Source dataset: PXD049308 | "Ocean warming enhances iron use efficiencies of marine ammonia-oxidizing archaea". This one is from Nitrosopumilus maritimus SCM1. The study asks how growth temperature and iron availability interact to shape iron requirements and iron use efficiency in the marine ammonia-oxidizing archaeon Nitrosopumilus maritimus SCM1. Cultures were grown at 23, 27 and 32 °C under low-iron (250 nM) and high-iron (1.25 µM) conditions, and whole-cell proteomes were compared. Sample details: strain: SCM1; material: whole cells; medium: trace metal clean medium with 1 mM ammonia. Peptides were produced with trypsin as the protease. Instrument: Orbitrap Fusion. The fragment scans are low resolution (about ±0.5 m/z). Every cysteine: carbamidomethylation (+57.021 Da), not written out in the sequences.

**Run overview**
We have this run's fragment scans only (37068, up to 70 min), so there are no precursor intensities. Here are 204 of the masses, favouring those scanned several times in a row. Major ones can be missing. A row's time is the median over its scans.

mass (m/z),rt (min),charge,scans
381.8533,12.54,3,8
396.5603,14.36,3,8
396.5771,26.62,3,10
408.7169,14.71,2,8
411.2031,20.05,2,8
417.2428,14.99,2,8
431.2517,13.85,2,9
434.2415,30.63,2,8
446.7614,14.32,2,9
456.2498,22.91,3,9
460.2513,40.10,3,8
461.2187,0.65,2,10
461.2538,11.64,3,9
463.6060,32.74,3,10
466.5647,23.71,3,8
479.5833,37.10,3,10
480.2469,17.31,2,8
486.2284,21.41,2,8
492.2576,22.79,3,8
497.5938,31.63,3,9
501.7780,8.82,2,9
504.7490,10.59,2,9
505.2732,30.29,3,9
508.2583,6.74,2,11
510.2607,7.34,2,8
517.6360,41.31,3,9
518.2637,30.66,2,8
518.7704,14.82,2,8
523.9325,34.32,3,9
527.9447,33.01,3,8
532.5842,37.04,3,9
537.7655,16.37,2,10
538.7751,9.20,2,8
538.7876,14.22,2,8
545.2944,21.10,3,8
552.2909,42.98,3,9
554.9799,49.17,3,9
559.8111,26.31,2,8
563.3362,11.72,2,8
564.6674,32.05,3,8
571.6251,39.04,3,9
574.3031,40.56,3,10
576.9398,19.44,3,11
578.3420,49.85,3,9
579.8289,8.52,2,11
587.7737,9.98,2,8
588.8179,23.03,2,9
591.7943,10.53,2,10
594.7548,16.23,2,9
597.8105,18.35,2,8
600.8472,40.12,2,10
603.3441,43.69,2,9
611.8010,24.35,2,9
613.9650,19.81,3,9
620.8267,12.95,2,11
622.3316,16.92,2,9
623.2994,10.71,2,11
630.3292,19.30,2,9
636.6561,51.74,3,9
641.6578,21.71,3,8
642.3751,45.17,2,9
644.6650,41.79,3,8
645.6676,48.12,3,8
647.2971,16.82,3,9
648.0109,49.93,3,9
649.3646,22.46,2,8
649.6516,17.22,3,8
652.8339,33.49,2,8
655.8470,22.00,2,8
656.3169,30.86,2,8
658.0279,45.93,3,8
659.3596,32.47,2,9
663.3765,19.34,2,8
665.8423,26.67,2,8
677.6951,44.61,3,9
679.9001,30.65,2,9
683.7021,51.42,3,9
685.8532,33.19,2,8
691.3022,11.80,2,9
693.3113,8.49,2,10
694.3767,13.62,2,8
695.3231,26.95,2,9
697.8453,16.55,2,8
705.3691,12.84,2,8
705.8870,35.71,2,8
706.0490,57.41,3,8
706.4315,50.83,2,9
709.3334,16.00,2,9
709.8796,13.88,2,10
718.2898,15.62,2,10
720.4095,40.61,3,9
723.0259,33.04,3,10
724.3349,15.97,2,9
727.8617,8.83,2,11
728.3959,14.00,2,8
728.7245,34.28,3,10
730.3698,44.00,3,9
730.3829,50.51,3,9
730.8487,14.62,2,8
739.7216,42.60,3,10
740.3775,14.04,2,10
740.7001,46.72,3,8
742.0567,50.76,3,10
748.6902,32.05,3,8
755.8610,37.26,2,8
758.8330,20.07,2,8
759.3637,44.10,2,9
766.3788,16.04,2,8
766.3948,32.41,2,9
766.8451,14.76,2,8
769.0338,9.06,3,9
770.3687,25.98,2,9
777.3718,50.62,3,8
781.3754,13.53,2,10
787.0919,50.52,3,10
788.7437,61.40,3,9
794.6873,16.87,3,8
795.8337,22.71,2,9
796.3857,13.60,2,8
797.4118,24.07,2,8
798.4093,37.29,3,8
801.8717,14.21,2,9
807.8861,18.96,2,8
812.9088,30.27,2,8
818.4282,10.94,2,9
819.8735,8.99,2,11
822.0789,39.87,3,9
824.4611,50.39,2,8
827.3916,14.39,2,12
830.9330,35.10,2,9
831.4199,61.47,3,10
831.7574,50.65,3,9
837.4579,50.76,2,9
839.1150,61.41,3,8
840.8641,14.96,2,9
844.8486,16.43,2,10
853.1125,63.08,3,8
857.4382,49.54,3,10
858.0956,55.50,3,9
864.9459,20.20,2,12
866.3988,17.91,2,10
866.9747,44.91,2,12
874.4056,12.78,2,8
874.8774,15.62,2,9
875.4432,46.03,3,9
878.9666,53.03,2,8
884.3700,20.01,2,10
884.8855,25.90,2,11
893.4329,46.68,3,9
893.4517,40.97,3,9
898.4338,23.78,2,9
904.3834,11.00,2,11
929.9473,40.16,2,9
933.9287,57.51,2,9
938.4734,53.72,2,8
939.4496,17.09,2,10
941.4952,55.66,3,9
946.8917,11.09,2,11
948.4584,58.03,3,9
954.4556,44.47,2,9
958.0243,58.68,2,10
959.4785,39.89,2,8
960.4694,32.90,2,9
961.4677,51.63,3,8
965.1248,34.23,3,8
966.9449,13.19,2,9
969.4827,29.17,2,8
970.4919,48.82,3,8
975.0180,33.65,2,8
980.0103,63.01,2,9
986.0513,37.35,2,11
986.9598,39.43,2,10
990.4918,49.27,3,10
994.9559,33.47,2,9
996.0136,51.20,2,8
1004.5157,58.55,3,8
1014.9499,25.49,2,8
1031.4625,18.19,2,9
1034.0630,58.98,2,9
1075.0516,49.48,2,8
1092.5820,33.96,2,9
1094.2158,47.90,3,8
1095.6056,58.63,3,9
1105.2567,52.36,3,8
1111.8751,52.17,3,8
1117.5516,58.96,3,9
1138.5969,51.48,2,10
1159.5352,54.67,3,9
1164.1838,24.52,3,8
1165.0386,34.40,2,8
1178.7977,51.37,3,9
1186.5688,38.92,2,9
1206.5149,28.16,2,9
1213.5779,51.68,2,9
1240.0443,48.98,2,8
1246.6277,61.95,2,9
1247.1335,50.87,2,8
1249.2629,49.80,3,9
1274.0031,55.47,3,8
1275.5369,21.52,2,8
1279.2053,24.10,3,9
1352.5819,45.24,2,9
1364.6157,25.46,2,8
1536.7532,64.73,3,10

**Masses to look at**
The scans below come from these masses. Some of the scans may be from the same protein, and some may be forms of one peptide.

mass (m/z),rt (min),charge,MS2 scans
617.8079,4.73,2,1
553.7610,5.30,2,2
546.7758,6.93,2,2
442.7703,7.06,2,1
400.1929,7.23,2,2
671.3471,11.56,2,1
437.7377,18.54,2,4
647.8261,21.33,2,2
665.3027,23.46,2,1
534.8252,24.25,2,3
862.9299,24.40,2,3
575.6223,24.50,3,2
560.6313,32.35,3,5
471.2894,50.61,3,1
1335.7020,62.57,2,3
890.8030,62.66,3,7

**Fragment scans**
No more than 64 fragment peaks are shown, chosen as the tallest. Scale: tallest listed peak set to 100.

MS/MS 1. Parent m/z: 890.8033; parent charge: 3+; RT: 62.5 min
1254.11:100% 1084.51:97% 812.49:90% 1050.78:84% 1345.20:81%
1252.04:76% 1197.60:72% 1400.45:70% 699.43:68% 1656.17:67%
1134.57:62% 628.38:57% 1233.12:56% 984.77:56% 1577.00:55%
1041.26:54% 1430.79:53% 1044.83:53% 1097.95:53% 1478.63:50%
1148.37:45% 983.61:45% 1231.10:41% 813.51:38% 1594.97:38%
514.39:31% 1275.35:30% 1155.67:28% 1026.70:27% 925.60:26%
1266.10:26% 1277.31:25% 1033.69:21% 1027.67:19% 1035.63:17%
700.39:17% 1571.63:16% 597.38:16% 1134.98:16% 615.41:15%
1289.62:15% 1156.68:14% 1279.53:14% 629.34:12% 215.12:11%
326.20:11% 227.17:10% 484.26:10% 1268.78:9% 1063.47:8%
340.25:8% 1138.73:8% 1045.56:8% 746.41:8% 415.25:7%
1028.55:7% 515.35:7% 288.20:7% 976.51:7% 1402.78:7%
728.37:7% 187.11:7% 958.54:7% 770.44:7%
Peaks accounted for:
288.20: y2 +IR
514.39: y4 +PE
628.38: y5 +N
699.43: y6 +A
812.49: y7 +I
925.60: y8 +I
1026.70: y9 +T
1155.67: y10 +E
1268.78: y11 +I
215.12: b2 +TL
415.25: b4 +AE
615.41: b6 +SI
746.41: b7 +M
976.51: b9 +TE
1063.47: b10 +S
1289.62: b12 +PE
1402.78: b13 +L
1138.73: y10-NH3
484.26: b5-H2O
597.38: b6-H2O
728.37: b7-H2O
958.54: b9-H2O
1045.56: b10-H2O
187.11: a2
1035.63: a10
515.35: y4 13C
629.34: y5 13C
700.39: y6 13C
813.51: y7 13C
1027.67: y9 13C
1156.68: y10 13C
ID: TLAESIMTESPELIETIIANPEIR
Match confidence: 99%
Next best: none found
Source protein: Prephenate dehydrogenase (Nmar_0545, A9A228)

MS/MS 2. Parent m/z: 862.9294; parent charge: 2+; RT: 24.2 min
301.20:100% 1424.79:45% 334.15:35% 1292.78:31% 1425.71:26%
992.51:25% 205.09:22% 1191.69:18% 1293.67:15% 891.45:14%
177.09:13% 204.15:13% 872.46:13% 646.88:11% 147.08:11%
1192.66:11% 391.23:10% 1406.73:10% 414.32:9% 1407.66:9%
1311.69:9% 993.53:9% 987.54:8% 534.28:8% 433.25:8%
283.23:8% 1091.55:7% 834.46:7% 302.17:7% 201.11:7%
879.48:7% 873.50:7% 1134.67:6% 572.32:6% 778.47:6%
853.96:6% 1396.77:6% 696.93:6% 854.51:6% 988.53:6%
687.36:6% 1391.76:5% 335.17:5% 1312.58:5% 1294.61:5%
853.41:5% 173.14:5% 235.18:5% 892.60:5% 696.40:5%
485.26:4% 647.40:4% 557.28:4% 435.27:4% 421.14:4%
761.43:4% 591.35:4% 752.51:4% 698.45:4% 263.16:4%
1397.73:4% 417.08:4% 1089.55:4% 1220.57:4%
Peaks accounted for:
147.08: y1 +K
204.15: y2 +G
301.20: y3 +P
414.32: y4 +I
872.46: y8
987.54: y9 +D
1134.67: y10 +F
1191.69: y11 +G
1292.78: y12 +T
646.88: y12²⁺
1391.76: y13 +V
696.40: y13²⁺
834.46: y15²⁺ +FE
205.09: b2 +GF
334.15: b3 +E
433.25: b4 +V
534.28: b5 +T
591.35: b6 +G
853.41: b8 +FD
1311.69: b12
1424.79: b13 +I
283.23: y3-H2O
485.26: y9-H2O²⁺
687.36: y13-H2O²⁺
1406.73: b13-H2O
177.09: a2
1396.77: a13
853.96: p-H2O²⁺
873.50: y8 13C
988.53: y9 13C
1192.66: y11 13C
1293.67: y12 13C
1312.58: b12 13C
1425.71: b13 13C
ID: GFEVTGFDSENKIPGK
Match confidence: 99%
Next best: none found
Source protein: Prephenate dehydrogenase (Nmar_0545, A9A228)

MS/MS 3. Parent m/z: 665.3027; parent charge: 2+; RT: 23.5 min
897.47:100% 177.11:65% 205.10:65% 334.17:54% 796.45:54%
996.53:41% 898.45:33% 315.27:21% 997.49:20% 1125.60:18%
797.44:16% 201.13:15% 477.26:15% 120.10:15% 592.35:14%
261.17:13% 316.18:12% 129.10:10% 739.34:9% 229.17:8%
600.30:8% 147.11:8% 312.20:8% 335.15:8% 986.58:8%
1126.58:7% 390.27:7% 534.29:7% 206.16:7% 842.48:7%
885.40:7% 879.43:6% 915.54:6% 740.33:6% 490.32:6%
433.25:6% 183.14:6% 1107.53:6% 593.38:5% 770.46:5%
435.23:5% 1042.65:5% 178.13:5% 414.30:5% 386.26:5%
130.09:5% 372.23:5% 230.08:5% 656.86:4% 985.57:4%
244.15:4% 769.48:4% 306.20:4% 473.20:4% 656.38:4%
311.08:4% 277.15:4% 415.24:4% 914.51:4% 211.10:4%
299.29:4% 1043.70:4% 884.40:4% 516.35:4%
Compared with scan 2, this peptide measures about 395.25 Da lighter. Recurring here: that scan's b2, b3, b4, b5 and y1. Shifted by that mass: scan 2's y8 to 477.26 (y4 here), y9 to 592.35 (y5 here), y10 to 739.34 (y6 here), y11 to 796.45 (y7 here), y12 to 897.47 (y8 here).
Peaks accounted for:
147.11: y1 +K
261.17: y2 +N
390.27: y3 +E
477.26: y4 +S
592.35: y5 +D
739.34: y6 +F
796.45: y7 +G
897.47: y8 +T
996.53: y9 +V
1125.60: y10 +E
205.10: b2 +GF
334.17: b3 +E
433.25: b4 +V
534.29: b5 +T
129.10: y1-H2O
244.15: y2-NH3
372.23: y3-H2O
879.43: y8-H2O
1107.53: y10-H2O
516.35: b5-H2O
177.11: a2
306.20: a3
656.38: p-H2O²⁺
120.10: F immonium
593.38: y5 13C
797.44: y7 13C
898.45: y8 13C
997.49: y9 13C
1126.58: y10 13C
ID: GFEVTGFDSENK
Match confidence: 99%
Next best: none found
Source protein: Prephenate dehydrogenase (Nmar_0545, A9A228)

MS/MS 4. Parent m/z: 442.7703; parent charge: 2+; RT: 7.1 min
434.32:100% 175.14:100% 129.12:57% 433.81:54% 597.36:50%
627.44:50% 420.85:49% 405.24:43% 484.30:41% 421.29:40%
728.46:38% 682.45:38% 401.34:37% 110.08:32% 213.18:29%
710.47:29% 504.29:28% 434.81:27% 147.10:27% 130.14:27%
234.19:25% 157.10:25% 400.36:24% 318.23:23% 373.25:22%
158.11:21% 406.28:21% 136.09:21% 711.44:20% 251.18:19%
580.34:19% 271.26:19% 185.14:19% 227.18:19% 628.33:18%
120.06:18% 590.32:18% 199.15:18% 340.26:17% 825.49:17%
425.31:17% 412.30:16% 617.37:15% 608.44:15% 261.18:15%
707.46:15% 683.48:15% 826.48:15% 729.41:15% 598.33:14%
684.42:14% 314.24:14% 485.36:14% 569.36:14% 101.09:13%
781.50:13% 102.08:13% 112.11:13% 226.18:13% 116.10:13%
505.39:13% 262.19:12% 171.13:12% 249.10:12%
Peaks accounted for:
175.14: y1 +R
401.34: y3 +II
627.44: y5 +PE
314.24: y5²⁺
728.46: y6 +T
484.30: b4
597.36: b5 +I
710.47: b6 +I
271.26: y2-NH3
580.34: b5-NH3
129.12: a1
433.81: p-H2O²⁺
485.36: b4 13C
598.33: b5 13C
628.33: y5 13C
729.41: y6 13C
ID: RTPEIIR
Match confidence: 99%
Next best: none found
Source protein: Prephenate dehydrogenase (Nmar_0545, A9A228)

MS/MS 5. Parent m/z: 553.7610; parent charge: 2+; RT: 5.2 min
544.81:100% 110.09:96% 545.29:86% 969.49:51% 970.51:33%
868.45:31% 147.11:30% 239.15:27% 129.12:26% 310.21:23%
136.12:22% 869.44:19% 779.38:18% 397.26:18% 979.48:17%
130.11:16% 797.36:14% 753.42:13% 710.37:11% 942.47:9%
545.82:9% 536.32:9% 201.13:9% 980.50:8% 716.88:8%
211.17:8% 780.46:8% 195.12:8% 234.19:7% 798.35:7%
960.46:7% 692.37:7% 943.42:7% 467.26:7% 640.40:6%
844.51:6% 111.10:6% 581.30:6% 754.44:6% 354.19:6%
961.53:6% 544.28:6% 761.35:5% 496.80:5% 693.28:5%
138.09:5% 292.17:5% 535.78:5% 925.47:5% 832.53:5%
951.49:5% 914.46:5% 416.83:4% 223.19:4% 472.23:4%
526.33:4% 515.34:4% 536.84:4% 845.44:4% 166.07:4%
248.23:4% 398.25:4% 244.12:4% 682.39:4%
Peaks accounted for:
147.11: y1 +K
310.21: y2 +Y
397.26: y3 +S
526.33: y4 +E
640.40: y5 +N
753.42: y6 +I
868.45: y7 +D
969.49: y8 +T
239.15: b2 +HT
354.19: b3 +D
467.26: b4 +I
581.30: b5 +N
710.37: b6 +E
797.36: b7 +S
960.46: b8 +Y
129.12: y1-H2O
292.17: y2-H2O
951.49: y8-H2O
692.37: b6-H2O
779.38: b7-H2O
942.47: b8-H2O
211.17: a2
682.39: a6
544.81: p-H2O²⁺
136.12: Y immonium
398.25: y3 13C
754.44: y6 13C
798.35: b7 13C
869.44: y7 13C
970.51: y8 13C
ID: HTDINESYK
Match confidence: 99%
Next best: none found
Source protein: Prephenate dehydrogenase (Nmar_0545, A9A228)

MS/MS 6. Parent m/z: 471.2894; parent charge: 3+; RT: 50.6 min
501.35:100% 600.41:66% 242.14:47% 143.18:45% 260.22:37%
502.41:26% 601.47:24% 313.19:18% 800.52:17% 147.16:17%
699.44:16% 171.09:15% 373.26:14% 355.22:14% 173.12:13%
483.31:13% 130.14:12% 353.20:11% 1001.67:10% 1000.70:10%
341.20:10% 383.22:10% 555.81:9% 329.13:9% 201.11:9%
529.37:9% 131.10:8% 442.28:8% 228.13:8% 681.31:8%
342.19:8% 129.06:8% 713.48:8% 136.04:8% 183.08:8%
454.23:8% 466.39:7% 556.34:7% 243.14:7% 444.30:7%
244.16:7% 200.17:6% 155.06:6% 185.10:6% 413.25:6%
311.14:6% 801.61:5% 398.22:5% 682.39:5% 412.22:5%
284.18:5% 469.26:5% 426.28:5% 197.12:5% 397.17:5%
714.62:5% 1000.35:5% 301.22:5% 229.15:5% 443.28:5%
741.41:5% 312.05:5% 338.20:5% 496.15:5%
Peaks accounted for:
147.16: y1 +K
260.22: y2 +L
373.26: y3 +I
444.30: y4 +A
501.35: y5 +G
600.41: y6 +V
713.48: y7 +L
800.52: y8 +S
1000.70: y10 +AE
171.09: b2 +GI
284.18: b3 +I
412.22: b4 +Q
483.31: b5 +A
699.44: b7 +ES
130.14: y1-NH3
355.22: y3-H2O
426.28: y4-H2O
555.81: y11-H2O²⁺
341.20: b7-H2O²⁺
143.18: a2
242.14: y2-H2O or b5²⁺
502.41: y5 13C
601.47: y6 13C
801.61: y8 13C
ID: GIIQAESLVGAILK
Match confidence: 99%
Next best: none found
Source protein: Prephenate dehydrogenase (Nmar_0545, A9A228)

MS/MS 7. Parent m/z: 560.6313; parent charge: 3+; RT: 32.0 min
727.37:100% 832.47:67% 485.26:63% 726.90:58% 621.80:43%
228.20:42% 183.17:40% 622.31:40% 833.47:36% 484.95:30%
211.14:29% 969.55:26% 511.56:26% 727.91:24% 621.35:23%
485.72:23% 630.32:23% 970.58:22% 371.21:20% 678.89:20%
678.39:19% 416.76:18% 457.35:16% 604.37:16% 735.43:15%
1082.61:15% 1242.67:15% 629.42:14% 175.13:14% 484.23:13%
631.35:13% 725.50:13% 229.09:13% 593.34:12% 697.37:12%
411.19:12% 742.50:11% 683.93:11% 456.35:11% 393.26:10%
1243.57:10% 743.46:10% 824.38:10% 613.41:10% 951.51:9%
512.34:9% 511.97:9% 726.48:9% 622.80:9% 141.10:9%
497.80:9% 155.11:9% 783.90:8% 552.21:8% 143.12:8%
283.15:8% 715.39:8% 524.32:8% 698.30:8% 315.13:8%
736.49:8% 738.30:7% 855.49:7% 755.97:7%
Peaks accounted for:
457.35: y5
604.37: y6 +F
735.43: y7 +M
832.47: y8 +P
416.76: y8²⁺
969.55: y9 +H
1082.61: y10 +I
1242.67: y11 +C
621.80: y11²⁺
678.39: y12²⁺ +I
727.37: y13²⁺ +P
783.90: y14²⁺ +N
228.20: b2 +IN
211.14: b2-NH3
485.26: y9²⁺ or y13³⁺
736.49: y7 13C
833.47: y8 13C
1243.57: y11 13C
ID: INPICIHPMFGPGVK
Match confidence: 99%
Next best: none found
Source protein: Prephenate dehydrogenase (Nmar_0545, A9A228)

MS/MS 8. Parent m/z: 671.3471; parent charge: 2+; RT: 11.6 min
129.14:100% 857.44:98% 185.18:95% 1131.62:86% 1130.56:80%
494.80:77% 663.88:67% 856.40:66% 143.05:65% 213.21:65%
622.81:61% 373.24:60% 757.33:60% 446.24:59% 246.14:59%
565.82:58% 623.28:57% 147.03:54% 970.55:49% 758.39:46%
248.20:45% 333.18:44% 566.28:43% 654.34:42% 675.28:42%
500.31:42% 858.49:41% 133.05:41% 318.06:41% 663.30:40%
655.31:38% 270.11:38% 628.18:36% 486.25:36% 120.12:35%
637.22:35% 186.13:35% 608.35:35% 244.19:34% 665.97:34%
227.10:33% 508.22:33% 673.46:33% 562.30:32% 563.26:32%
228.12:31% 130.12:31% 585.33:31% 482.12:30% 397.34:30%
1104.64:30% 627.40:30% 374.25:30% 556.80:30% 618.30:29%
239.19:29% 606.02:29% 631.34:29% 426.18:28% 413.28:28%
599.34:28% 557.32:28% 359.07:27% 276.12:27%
Peaks accounted for:
147.03: y1 +K
628.18: y5
757.33: y6 +E
856.40: y7 +V
213.21: b2 +LV
373.24: b3 +C
486.25: b4 +I
585.33: b5 +V
129.14: y1-H2O
606.02: y10-H2O²⁺
185.18: a2
557.32: a5
ID: LVCIVEESQHK
Match confidence: 99%
Next best: none found
Source protein: PUA domain containing protein (Nmar_0695, A9A4A2)

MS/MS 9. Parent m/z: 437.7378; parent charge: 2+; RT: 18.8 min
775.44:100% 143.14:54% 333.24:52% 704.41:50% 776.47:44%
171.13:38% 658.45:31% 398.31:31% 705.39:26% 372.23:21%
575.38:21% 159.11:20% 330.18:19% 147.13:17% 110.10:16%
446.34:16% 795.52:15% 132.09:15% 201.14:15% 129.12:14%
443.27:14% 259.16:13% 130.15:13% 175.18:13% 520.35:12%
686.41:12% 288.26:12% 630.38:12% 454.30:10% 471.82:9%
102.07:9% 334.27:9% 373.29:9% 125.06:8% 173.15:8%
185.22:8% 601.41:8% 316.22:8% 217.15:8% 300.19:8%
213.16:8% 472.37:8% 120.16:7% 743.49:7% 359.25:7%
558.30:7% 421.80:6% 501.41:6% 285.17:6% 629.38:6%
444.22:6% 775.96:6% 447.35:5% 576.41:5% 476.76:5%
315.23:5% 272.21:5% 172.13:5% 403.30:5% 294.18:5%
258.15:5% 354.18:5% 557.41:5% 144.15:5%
Peaks accounted for:
147.13: y1 +K
333.24: y2 +W
446.34: y3 +L
575.38: y4 +E
288.26: y4²⁺
704.41: y5 +E
775.44: y6 +A
171.13: b2 +VA
300.19: b3 +E
129.12: y1-H2O
315.23: y2-H2O
316.22: y2-NH3
557.41: y4-H2O
558.30: y4-NH3
686.41: y5-H2O
143.14: a2
272.21: a3
159.11: W immonium
447.35: y3 13C
576.41: y4 13C
705.39: y5 13C
ID: VAEELWK
Match confidence: 99%
Next best: none found
Source protein: Prephenate dehydrogenase (Nmar_0545, A9A228)

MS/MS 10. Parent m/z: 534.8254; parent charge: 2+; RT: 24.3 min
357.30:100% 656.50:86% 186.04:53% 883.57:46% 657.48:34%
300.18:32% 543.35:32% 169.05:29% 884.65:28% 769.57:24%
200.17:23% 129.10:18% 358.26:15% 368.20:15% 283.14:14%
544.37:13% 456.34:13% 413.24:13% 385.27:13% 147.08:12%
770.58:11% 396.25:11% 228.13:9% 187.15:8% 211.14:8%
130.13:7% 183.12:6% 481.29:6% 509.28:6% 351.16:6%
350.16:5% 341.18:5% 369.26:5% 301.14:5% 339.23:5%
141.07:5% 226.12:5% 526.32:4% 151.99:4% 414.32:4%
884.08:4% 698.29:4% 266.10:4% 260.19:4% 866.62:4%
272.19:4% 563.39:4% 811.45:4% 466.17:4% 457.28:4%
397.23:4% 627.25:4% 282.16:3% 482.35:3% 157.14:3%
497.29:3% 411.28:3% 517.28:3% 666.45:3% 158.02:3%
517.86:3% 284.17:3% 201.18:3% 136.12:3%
Peaks accounted for:
147.08: y1 +K
260.19: y2 +I
357.30: y3 +P
456.34: y4 +V
543.35: y5 +S
656.50: y6 +I
769.57: y7 +I
883.57: y8 +N
186.04: b2 +GQ
300.18: b3 +N
413.24: b4 +I
129.10: y1-H2O
339.23: y3-H2O
866.62: y8-NH3
169.05: b2-NH3
282.16: b3-H2O
283.14: b3-NH3
396.25: b4-NH3
509.28: b5-NH3
385.27: a4 or y7²⁺
358.26: y3 13C
397.23: b4-NH3 13C
414.32: b4 13C
457.28: y4 13C
544.37: y5 13C
657.48: y6 13C
770.58: y7 13C
ID: GQNIISVPIK
Match confidence: 99%
Next best: none found
Source protein: Prephenate dehydrogenase (Nmar_0545, A9A228)

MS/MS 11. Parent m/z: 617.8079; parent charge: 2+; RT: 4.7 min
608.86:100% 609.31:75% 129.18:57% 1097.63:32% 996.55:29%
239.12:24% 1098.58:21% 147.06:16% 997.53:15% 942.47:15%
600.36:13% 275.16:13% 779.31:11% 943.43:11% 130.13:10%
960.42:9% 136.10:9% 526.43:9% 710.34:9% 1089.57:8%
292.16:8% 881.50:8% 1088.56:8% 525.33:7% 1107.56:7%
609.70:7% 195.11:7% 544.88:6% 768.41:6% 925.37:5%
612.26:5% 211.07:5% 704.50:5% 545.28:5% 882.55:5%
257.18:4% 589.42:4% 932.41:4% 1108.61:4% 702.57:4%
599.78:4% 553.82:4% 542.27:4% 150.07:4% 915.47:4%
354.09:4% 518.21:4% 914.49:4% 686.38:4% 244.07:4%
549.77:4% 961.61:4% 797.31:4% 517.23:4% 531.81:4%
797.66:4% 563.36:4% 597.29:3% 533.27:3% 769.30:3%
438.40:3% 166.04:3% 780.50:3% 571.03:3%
Against scan 5, this peptide measures about 128.09 Da heavier. The peaks in common include that scan's b2, b3, b6, b7, b8 and y1. Moved by the same mass: that scan's y2 to 438.40 (y3 here), y3 to 525.33 (y4 here), y5 to 768.41 (y6 here), y6 to 881.50 (y7 here), y7 to 996.55 (y8 here).
Peaks accounted for:
147.06: y1 +K
275.16: y2 +K
438.40: y3 +Y
525.33: y4 +S
768.41: y6 +NE
881.50: y7 +I
996.55: y8 +D
1097.63: y9 +T
239.12: b2 +HT
354.09: b3 +D
710.34: b6 +INE
797.31: b7 +S
960.42: b8 +Y
1088.56: b9 +K
129.18: y1-H2O
257.18: y2-H2O
563.36: b5-H2O
779.31: b7-H2O
942.47: b8-H2O
211.07: a2
932.41: a8
608.86: p-H2O²⁺
136.10: Y immonium
769.30: y6 13C
780.50: b7-H2O 13C
882.55: y7 13C
961.61: b8 13C
997.53: y8 13C
1098.58: y9 13C
ID: HTDINESYKK
Match confidence: 99%
Next best: none found
Source protein: Prephenate dehydrogenase (Nmar_0545, A9A228)

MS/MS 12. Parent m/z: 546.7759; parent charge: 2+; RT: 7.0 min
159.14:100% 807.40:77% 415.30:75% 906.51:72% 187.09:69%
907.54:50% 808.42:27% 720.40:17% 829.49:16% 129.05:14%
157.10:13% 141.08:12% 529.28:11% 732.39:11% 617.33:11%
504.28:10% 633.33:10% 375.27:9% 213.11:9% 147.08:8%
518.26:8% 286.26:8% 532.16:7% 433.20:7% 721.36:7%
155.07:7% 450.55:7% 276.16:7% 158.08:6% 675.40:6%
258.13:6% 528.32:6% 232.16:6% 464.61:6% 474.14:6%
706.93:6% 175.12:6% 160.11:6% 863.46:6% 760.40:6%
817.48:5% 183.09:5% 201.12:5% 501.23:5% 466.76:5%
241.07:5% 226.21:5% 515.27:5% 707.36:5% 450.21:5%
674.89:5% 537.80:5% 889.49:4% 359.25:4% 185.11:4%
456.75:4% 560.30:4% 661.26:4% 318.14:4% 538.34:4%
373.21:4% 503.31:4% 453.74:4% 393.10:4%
Peaks accounted for:
147.08: y1 +K
276.16: y2 +E
375.27: y3 +V
504.28: y4 +E
633.33: y5 +E
720.40: y6 +S
807.40: y7 +S
906.51: y8 +V
453.74: y8²⁺
503.31: y9²⁺ +V
187.09: b2 +SV
286.26: b3 +V
373.21: b4 +S
817.48: b8
129.05: y1-H2O
889.49: y8-NH3
159.14: a2
537.80: p-H2O²⁺
721.36: y6 13C
808.42: y7 13C
907.54: y8 13C
ID: SVVSSEEVEK
Match confidence: 99%
Next best: none found
Source protein: PUA domain containing protein (Nmar_0695, A9A4A2)

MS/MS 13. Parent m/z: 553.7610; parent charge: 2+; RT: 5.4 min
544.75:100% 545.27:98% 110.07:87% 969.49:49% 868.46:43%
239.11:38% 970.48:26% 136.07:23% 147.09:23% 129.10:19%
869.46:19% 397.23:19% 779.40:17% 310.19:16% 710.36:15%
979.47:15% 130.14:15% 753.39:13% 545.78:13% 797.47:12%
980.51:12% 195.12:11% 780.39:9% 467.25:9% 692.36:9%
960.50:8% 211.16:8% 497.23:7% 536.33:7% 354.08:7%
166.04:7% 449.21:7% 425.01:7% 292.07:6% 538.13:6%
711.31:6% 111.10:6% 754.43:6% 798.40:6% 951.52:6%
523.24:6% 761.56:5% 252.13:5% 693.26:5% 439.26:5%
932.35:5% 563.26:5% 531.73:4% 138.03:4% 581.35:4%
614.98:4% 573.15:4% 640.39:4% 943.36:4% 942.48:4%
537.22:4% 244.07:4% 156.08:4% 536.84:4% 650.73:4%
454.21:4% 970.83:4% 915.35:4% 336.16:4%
Same precursor as scan 5 and at about the same time. Recurring here: scan 5's b8, y1, y2, y3, y5, y6, y7 and y8.
Peaks accounted for:
147.09: y1 +K
310.19: y2 +Y
397.23: y3 +S
640.39: y5 +NE
753.39: y6 +I
868.46: y7 +D
969.49: y8 +T
239.11: b2 +HT
354.08: b3 +D
467.25: b4 +I
581.35: b5 +N
710.36: b6 +E
797.47: b7 +S
960.50: b8 +Y
129.10: y1-H2O
951.52: y8-H2O
336.16: b3-H2O
449.21: b4-H2O
563.26: b5-H2O
692.36: b6-H2O
779.40: b7-H2O
942.48: b8-H2O
943.36: b8-NH3
211.16: a2
439.26: a4
544.75: p-H2O²⁺
136.07: Y immonium
711.31: b6 13C
754.43: y6 13C
798.40: b7 13C
869.46: y7 13C
970.48: y8 13C
ID: HTDINESYK
Match confidence: 99%
Next best: none found
Source protein: Prephenate dehydrogenase (Nmar_0545, A9A228)

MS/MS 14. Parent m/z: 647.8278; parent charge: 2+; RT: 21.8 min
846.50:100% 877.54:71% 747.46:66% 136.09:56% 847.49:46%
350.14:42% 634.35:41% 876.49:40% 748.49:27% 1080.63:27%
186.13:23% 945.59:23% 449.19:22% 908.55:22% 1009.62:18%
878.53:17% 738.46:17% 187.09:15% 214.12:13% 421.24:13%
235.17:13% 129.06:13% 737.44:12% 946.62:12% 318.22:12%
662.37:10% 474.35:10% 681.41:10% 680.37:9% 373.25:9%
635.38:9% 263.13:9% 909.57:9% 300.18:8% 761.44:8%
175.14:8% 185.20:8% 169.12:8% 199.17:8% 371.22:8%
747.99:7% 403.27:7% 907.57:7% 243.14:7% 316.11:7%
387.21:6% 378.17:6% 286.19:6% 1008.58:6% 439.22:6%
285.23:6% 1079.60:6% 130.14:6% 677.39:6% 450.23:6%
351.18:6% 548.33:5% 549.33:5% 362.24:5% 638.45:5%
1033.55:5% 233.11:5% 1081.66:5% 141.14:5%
Peaks accounted for:
175.14: y1 +R
373.25: y3 +PT
474.35: y4 +T
634.35: y5 +C
747.46: y6 +L
846.50: y7 +V
945.59: y8 +V
187.09: b2 +AD
350.14: b3 +Y
449.19: b4 +V
548.33: b5 +V
169.12: b2-H2O
421.24: a4
136.09: Y immonium
351.18: b3 13C
450.23: b4 13C
635.38: y5 13C
847.49: y7 13C
946.62: y8 13C
ID: ADYVVLCTPTR
Match confidence: 99%
Next best: none found
Source protein: Prephenate dehydrogenase (Nmar_0545, A9A228)

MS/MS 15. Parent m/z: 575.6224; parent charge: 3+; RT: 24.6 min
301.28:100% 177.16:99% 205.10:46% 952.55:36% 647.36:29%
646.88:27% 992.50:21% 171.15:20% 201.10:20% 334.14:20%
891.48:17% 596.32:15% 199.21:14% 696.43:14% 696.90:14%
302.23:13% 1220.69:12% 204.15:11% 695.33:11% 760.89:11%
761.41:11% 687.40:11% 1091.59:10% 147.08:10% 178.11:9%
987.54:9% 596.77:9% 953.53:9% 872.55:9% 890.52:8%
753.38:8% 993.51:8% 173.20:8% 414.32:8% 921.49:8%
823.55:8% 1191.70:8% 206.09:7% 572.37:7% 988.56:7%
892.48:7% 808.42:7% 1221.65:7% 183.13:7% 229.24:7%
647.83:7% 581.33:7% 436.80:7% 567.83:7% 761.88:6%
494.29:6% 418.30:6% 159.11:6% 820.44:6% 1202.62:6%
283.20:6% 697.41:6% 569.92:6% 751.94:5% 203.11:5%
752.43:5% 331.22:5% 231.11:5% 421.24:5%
The same neutral mass as scan 2, in a different charge state and at about the same time. The peaks in common include that scan's y2, y3, y4, y8, y9, y11, y12²⁺ and y13²⁺.
Peaks accounted for:
147.08: y1 +K
204.15: y2 +G
301.28: y3 +P
414.32: y4 +I
872.55: y8
436.80: y8²⁺
987.54: y9 +D
494.29: y9²⁺
567.83: y10²⁺ +F
1191.70: y11 +G
596.32: y11²⁺
646.88: y12²⁺ +T
696.43: y13²⁺ +V
760.89: y14²⁺ +E
205.10: b2 +GF
334.14: b3 +E
283.20: y3-H2O
687.40: y13-H2O²⁺
751.94: y14-H2O²⁺
418.30: b8-H2O²⁺
177.16: a2
988.56: y9 13C
ID: GFEVTGFDSENKIPGK
Match confidence: 99%
Next best: none found
Source protein: Prephenate dehydrogenase (Nmar_0545, A9A228)

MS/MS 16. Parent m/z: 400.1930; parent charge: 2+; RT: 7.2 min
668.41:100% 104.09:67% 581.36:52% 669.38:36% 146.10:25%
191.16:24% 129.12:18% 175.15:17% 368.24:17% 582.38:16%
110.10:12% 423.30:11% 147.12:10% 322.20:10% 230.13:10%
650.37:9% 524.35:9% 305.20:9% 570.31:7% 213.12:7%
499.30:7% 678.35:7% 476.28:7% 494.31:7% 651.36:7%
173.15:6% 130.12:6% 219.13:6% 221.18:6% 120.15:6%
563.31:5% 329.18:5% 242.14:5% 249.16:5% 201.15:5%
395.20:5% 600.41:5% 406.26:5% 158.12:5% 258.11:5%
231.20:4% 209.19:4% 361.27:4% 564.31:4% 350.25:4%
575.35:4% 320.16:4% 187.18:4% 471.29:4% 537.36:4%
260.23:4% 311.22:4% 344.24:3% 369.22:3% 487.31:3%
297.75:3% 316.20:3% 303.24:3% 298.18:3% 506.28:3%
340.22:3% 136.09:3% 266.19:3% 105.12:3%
Peaks accounted for:
175.15: y1 +R
322.20: y2 +F
423.30: y3 +T
524.35: y4 +T
581.36: y5 +G
668.41: y6 +S
219.13: b2 +MS
158.12: y1-NH3
305.20: y2-NH3
406.26: y3-NH3
506.28: y4-H2O
563.31: y5-H2O
650.37: y6-H2O
201.15: b2-H2O
258.11: b3-H2O
191.16: a2
120.15: F immonium
582.38: y5 13C
669.38: y6 13C
ID: MSGTTFR
Match confidence: 99%
Next best: none found
Source protein: Prephenate dehydrogenase (Nmar_0545, A9A228)

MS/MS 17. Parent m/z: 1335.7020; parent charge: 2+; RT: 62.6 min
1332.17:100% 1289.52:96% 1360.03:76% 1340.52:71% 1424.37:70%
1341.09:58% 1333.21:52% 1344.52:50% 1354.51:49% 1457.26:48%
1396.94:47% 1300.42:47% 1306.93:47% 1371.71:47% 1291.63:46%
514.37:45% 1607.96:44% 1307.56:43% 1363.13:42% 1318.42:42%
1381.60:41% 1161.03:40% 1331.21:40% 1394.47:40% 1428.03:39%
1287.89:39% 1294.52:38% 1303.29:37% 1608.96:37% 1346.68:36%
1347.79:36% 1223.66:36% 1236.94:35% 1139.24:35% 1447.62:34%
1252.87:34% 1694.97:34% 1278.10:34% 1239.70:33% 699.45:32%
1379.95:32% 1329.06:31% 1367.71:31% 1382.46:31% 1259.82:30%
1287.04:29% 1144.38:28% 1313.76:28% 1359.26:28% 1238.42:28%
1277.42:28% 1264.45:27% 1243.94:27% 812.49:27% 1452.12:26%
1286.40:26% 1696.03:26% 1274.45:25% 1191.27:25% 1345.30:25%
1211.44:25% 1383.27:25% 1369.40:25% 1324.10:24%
Same neutral mass as scan 1, in a different charge state and at about the same time. Recurring here: that scan's b12, y4, y6 and y7.
Peaks accounted for:
514.37: y4
699.45: y6 +AN
812.49: y7 +I
1381.60: y12
1607.96: y14 +PE
1694.97: y15 +S
1289.52: b12
1382.46: y12 13C
1608.96: y14 13C
1696.03: y15 13C
ID: TLAESIMTESPELIETIIANPEIR
Match confidence: 90%
Next best: none found
Source protein: Prephenate dehydrogenase (Nmar_0545, A9A228)

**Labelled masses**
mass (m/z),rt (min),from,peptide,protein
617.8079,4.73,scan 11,HTDINESYKK,Prephenate dehydrogenase (A9A228)
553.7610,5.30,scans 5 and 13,HTDINESYK,Prephenate dehydrogenase (A9A228)
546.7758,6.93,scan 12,SVVSSEEVEK,PUA domain containing protein (A9A4A2)
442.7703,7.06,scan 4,RTPEIIR,Prephenate dehydrogenase (A9A228)
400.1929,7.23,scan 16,MSGTTFR,Prephenate dehydrogenase (A9A228)
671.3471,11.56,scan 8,LVCIVEESQHK,PUA domain containing protein (A9A4A2)
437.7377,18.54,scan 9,VAEELWK,Prephenate dehydrogenase (A9A228)
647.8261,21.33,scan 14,ADYVVLCTPTR,Prephenate dehydrogenase (A9A228)
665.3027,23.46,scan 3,GFEVTGFDSENK,Prephenate dehydrogenase (A9A228)
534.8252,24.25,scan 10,GQNIISVPIK,Prephenate dehydrogenase (A9A228)
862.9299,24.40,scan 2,GFEVTGFDSENKIPGK,Prephenate dehydrogenase (A9A228)
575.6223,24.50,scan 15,GFEVTGFDSENKIPGK,Prephenate dehydrogenase (A9A228)
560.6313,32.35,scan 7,INPICIHPMFGPGVK,Prephenate dehydrogenase (A9A228)
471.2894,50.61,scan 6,GIIQAESLVGAILK,Prephenate dehydrogenase (A9A228)
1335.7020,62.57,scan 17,TLAESIMTESPELIETIIANPEIR,Prephenate dehydrogenase (A9A228)
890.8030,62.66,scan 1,TLAESIMTESPELIETIIANPEIR,Prephenate dehydrogenase (A9A228)

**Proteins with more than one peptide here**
- Scans 1, 2, 3, 4, 5, 6, 7, 9, 10, 11, 13, 14, 15, 16 and 17: 12 peptides of Prephenate dehydrogenase (Nmar_0545, A9A228). These scans cover residues 25-72, 105-119, 123-132, 192-198, 202-225, 227-233 and 264-273 of its 283 residues.
- Scans 8 and 12: 2 peptides of PUA domain containing protein (Nmar_0695, A9A4A2). These scans cover residues 106-116 and 123-132 of its 158 residues.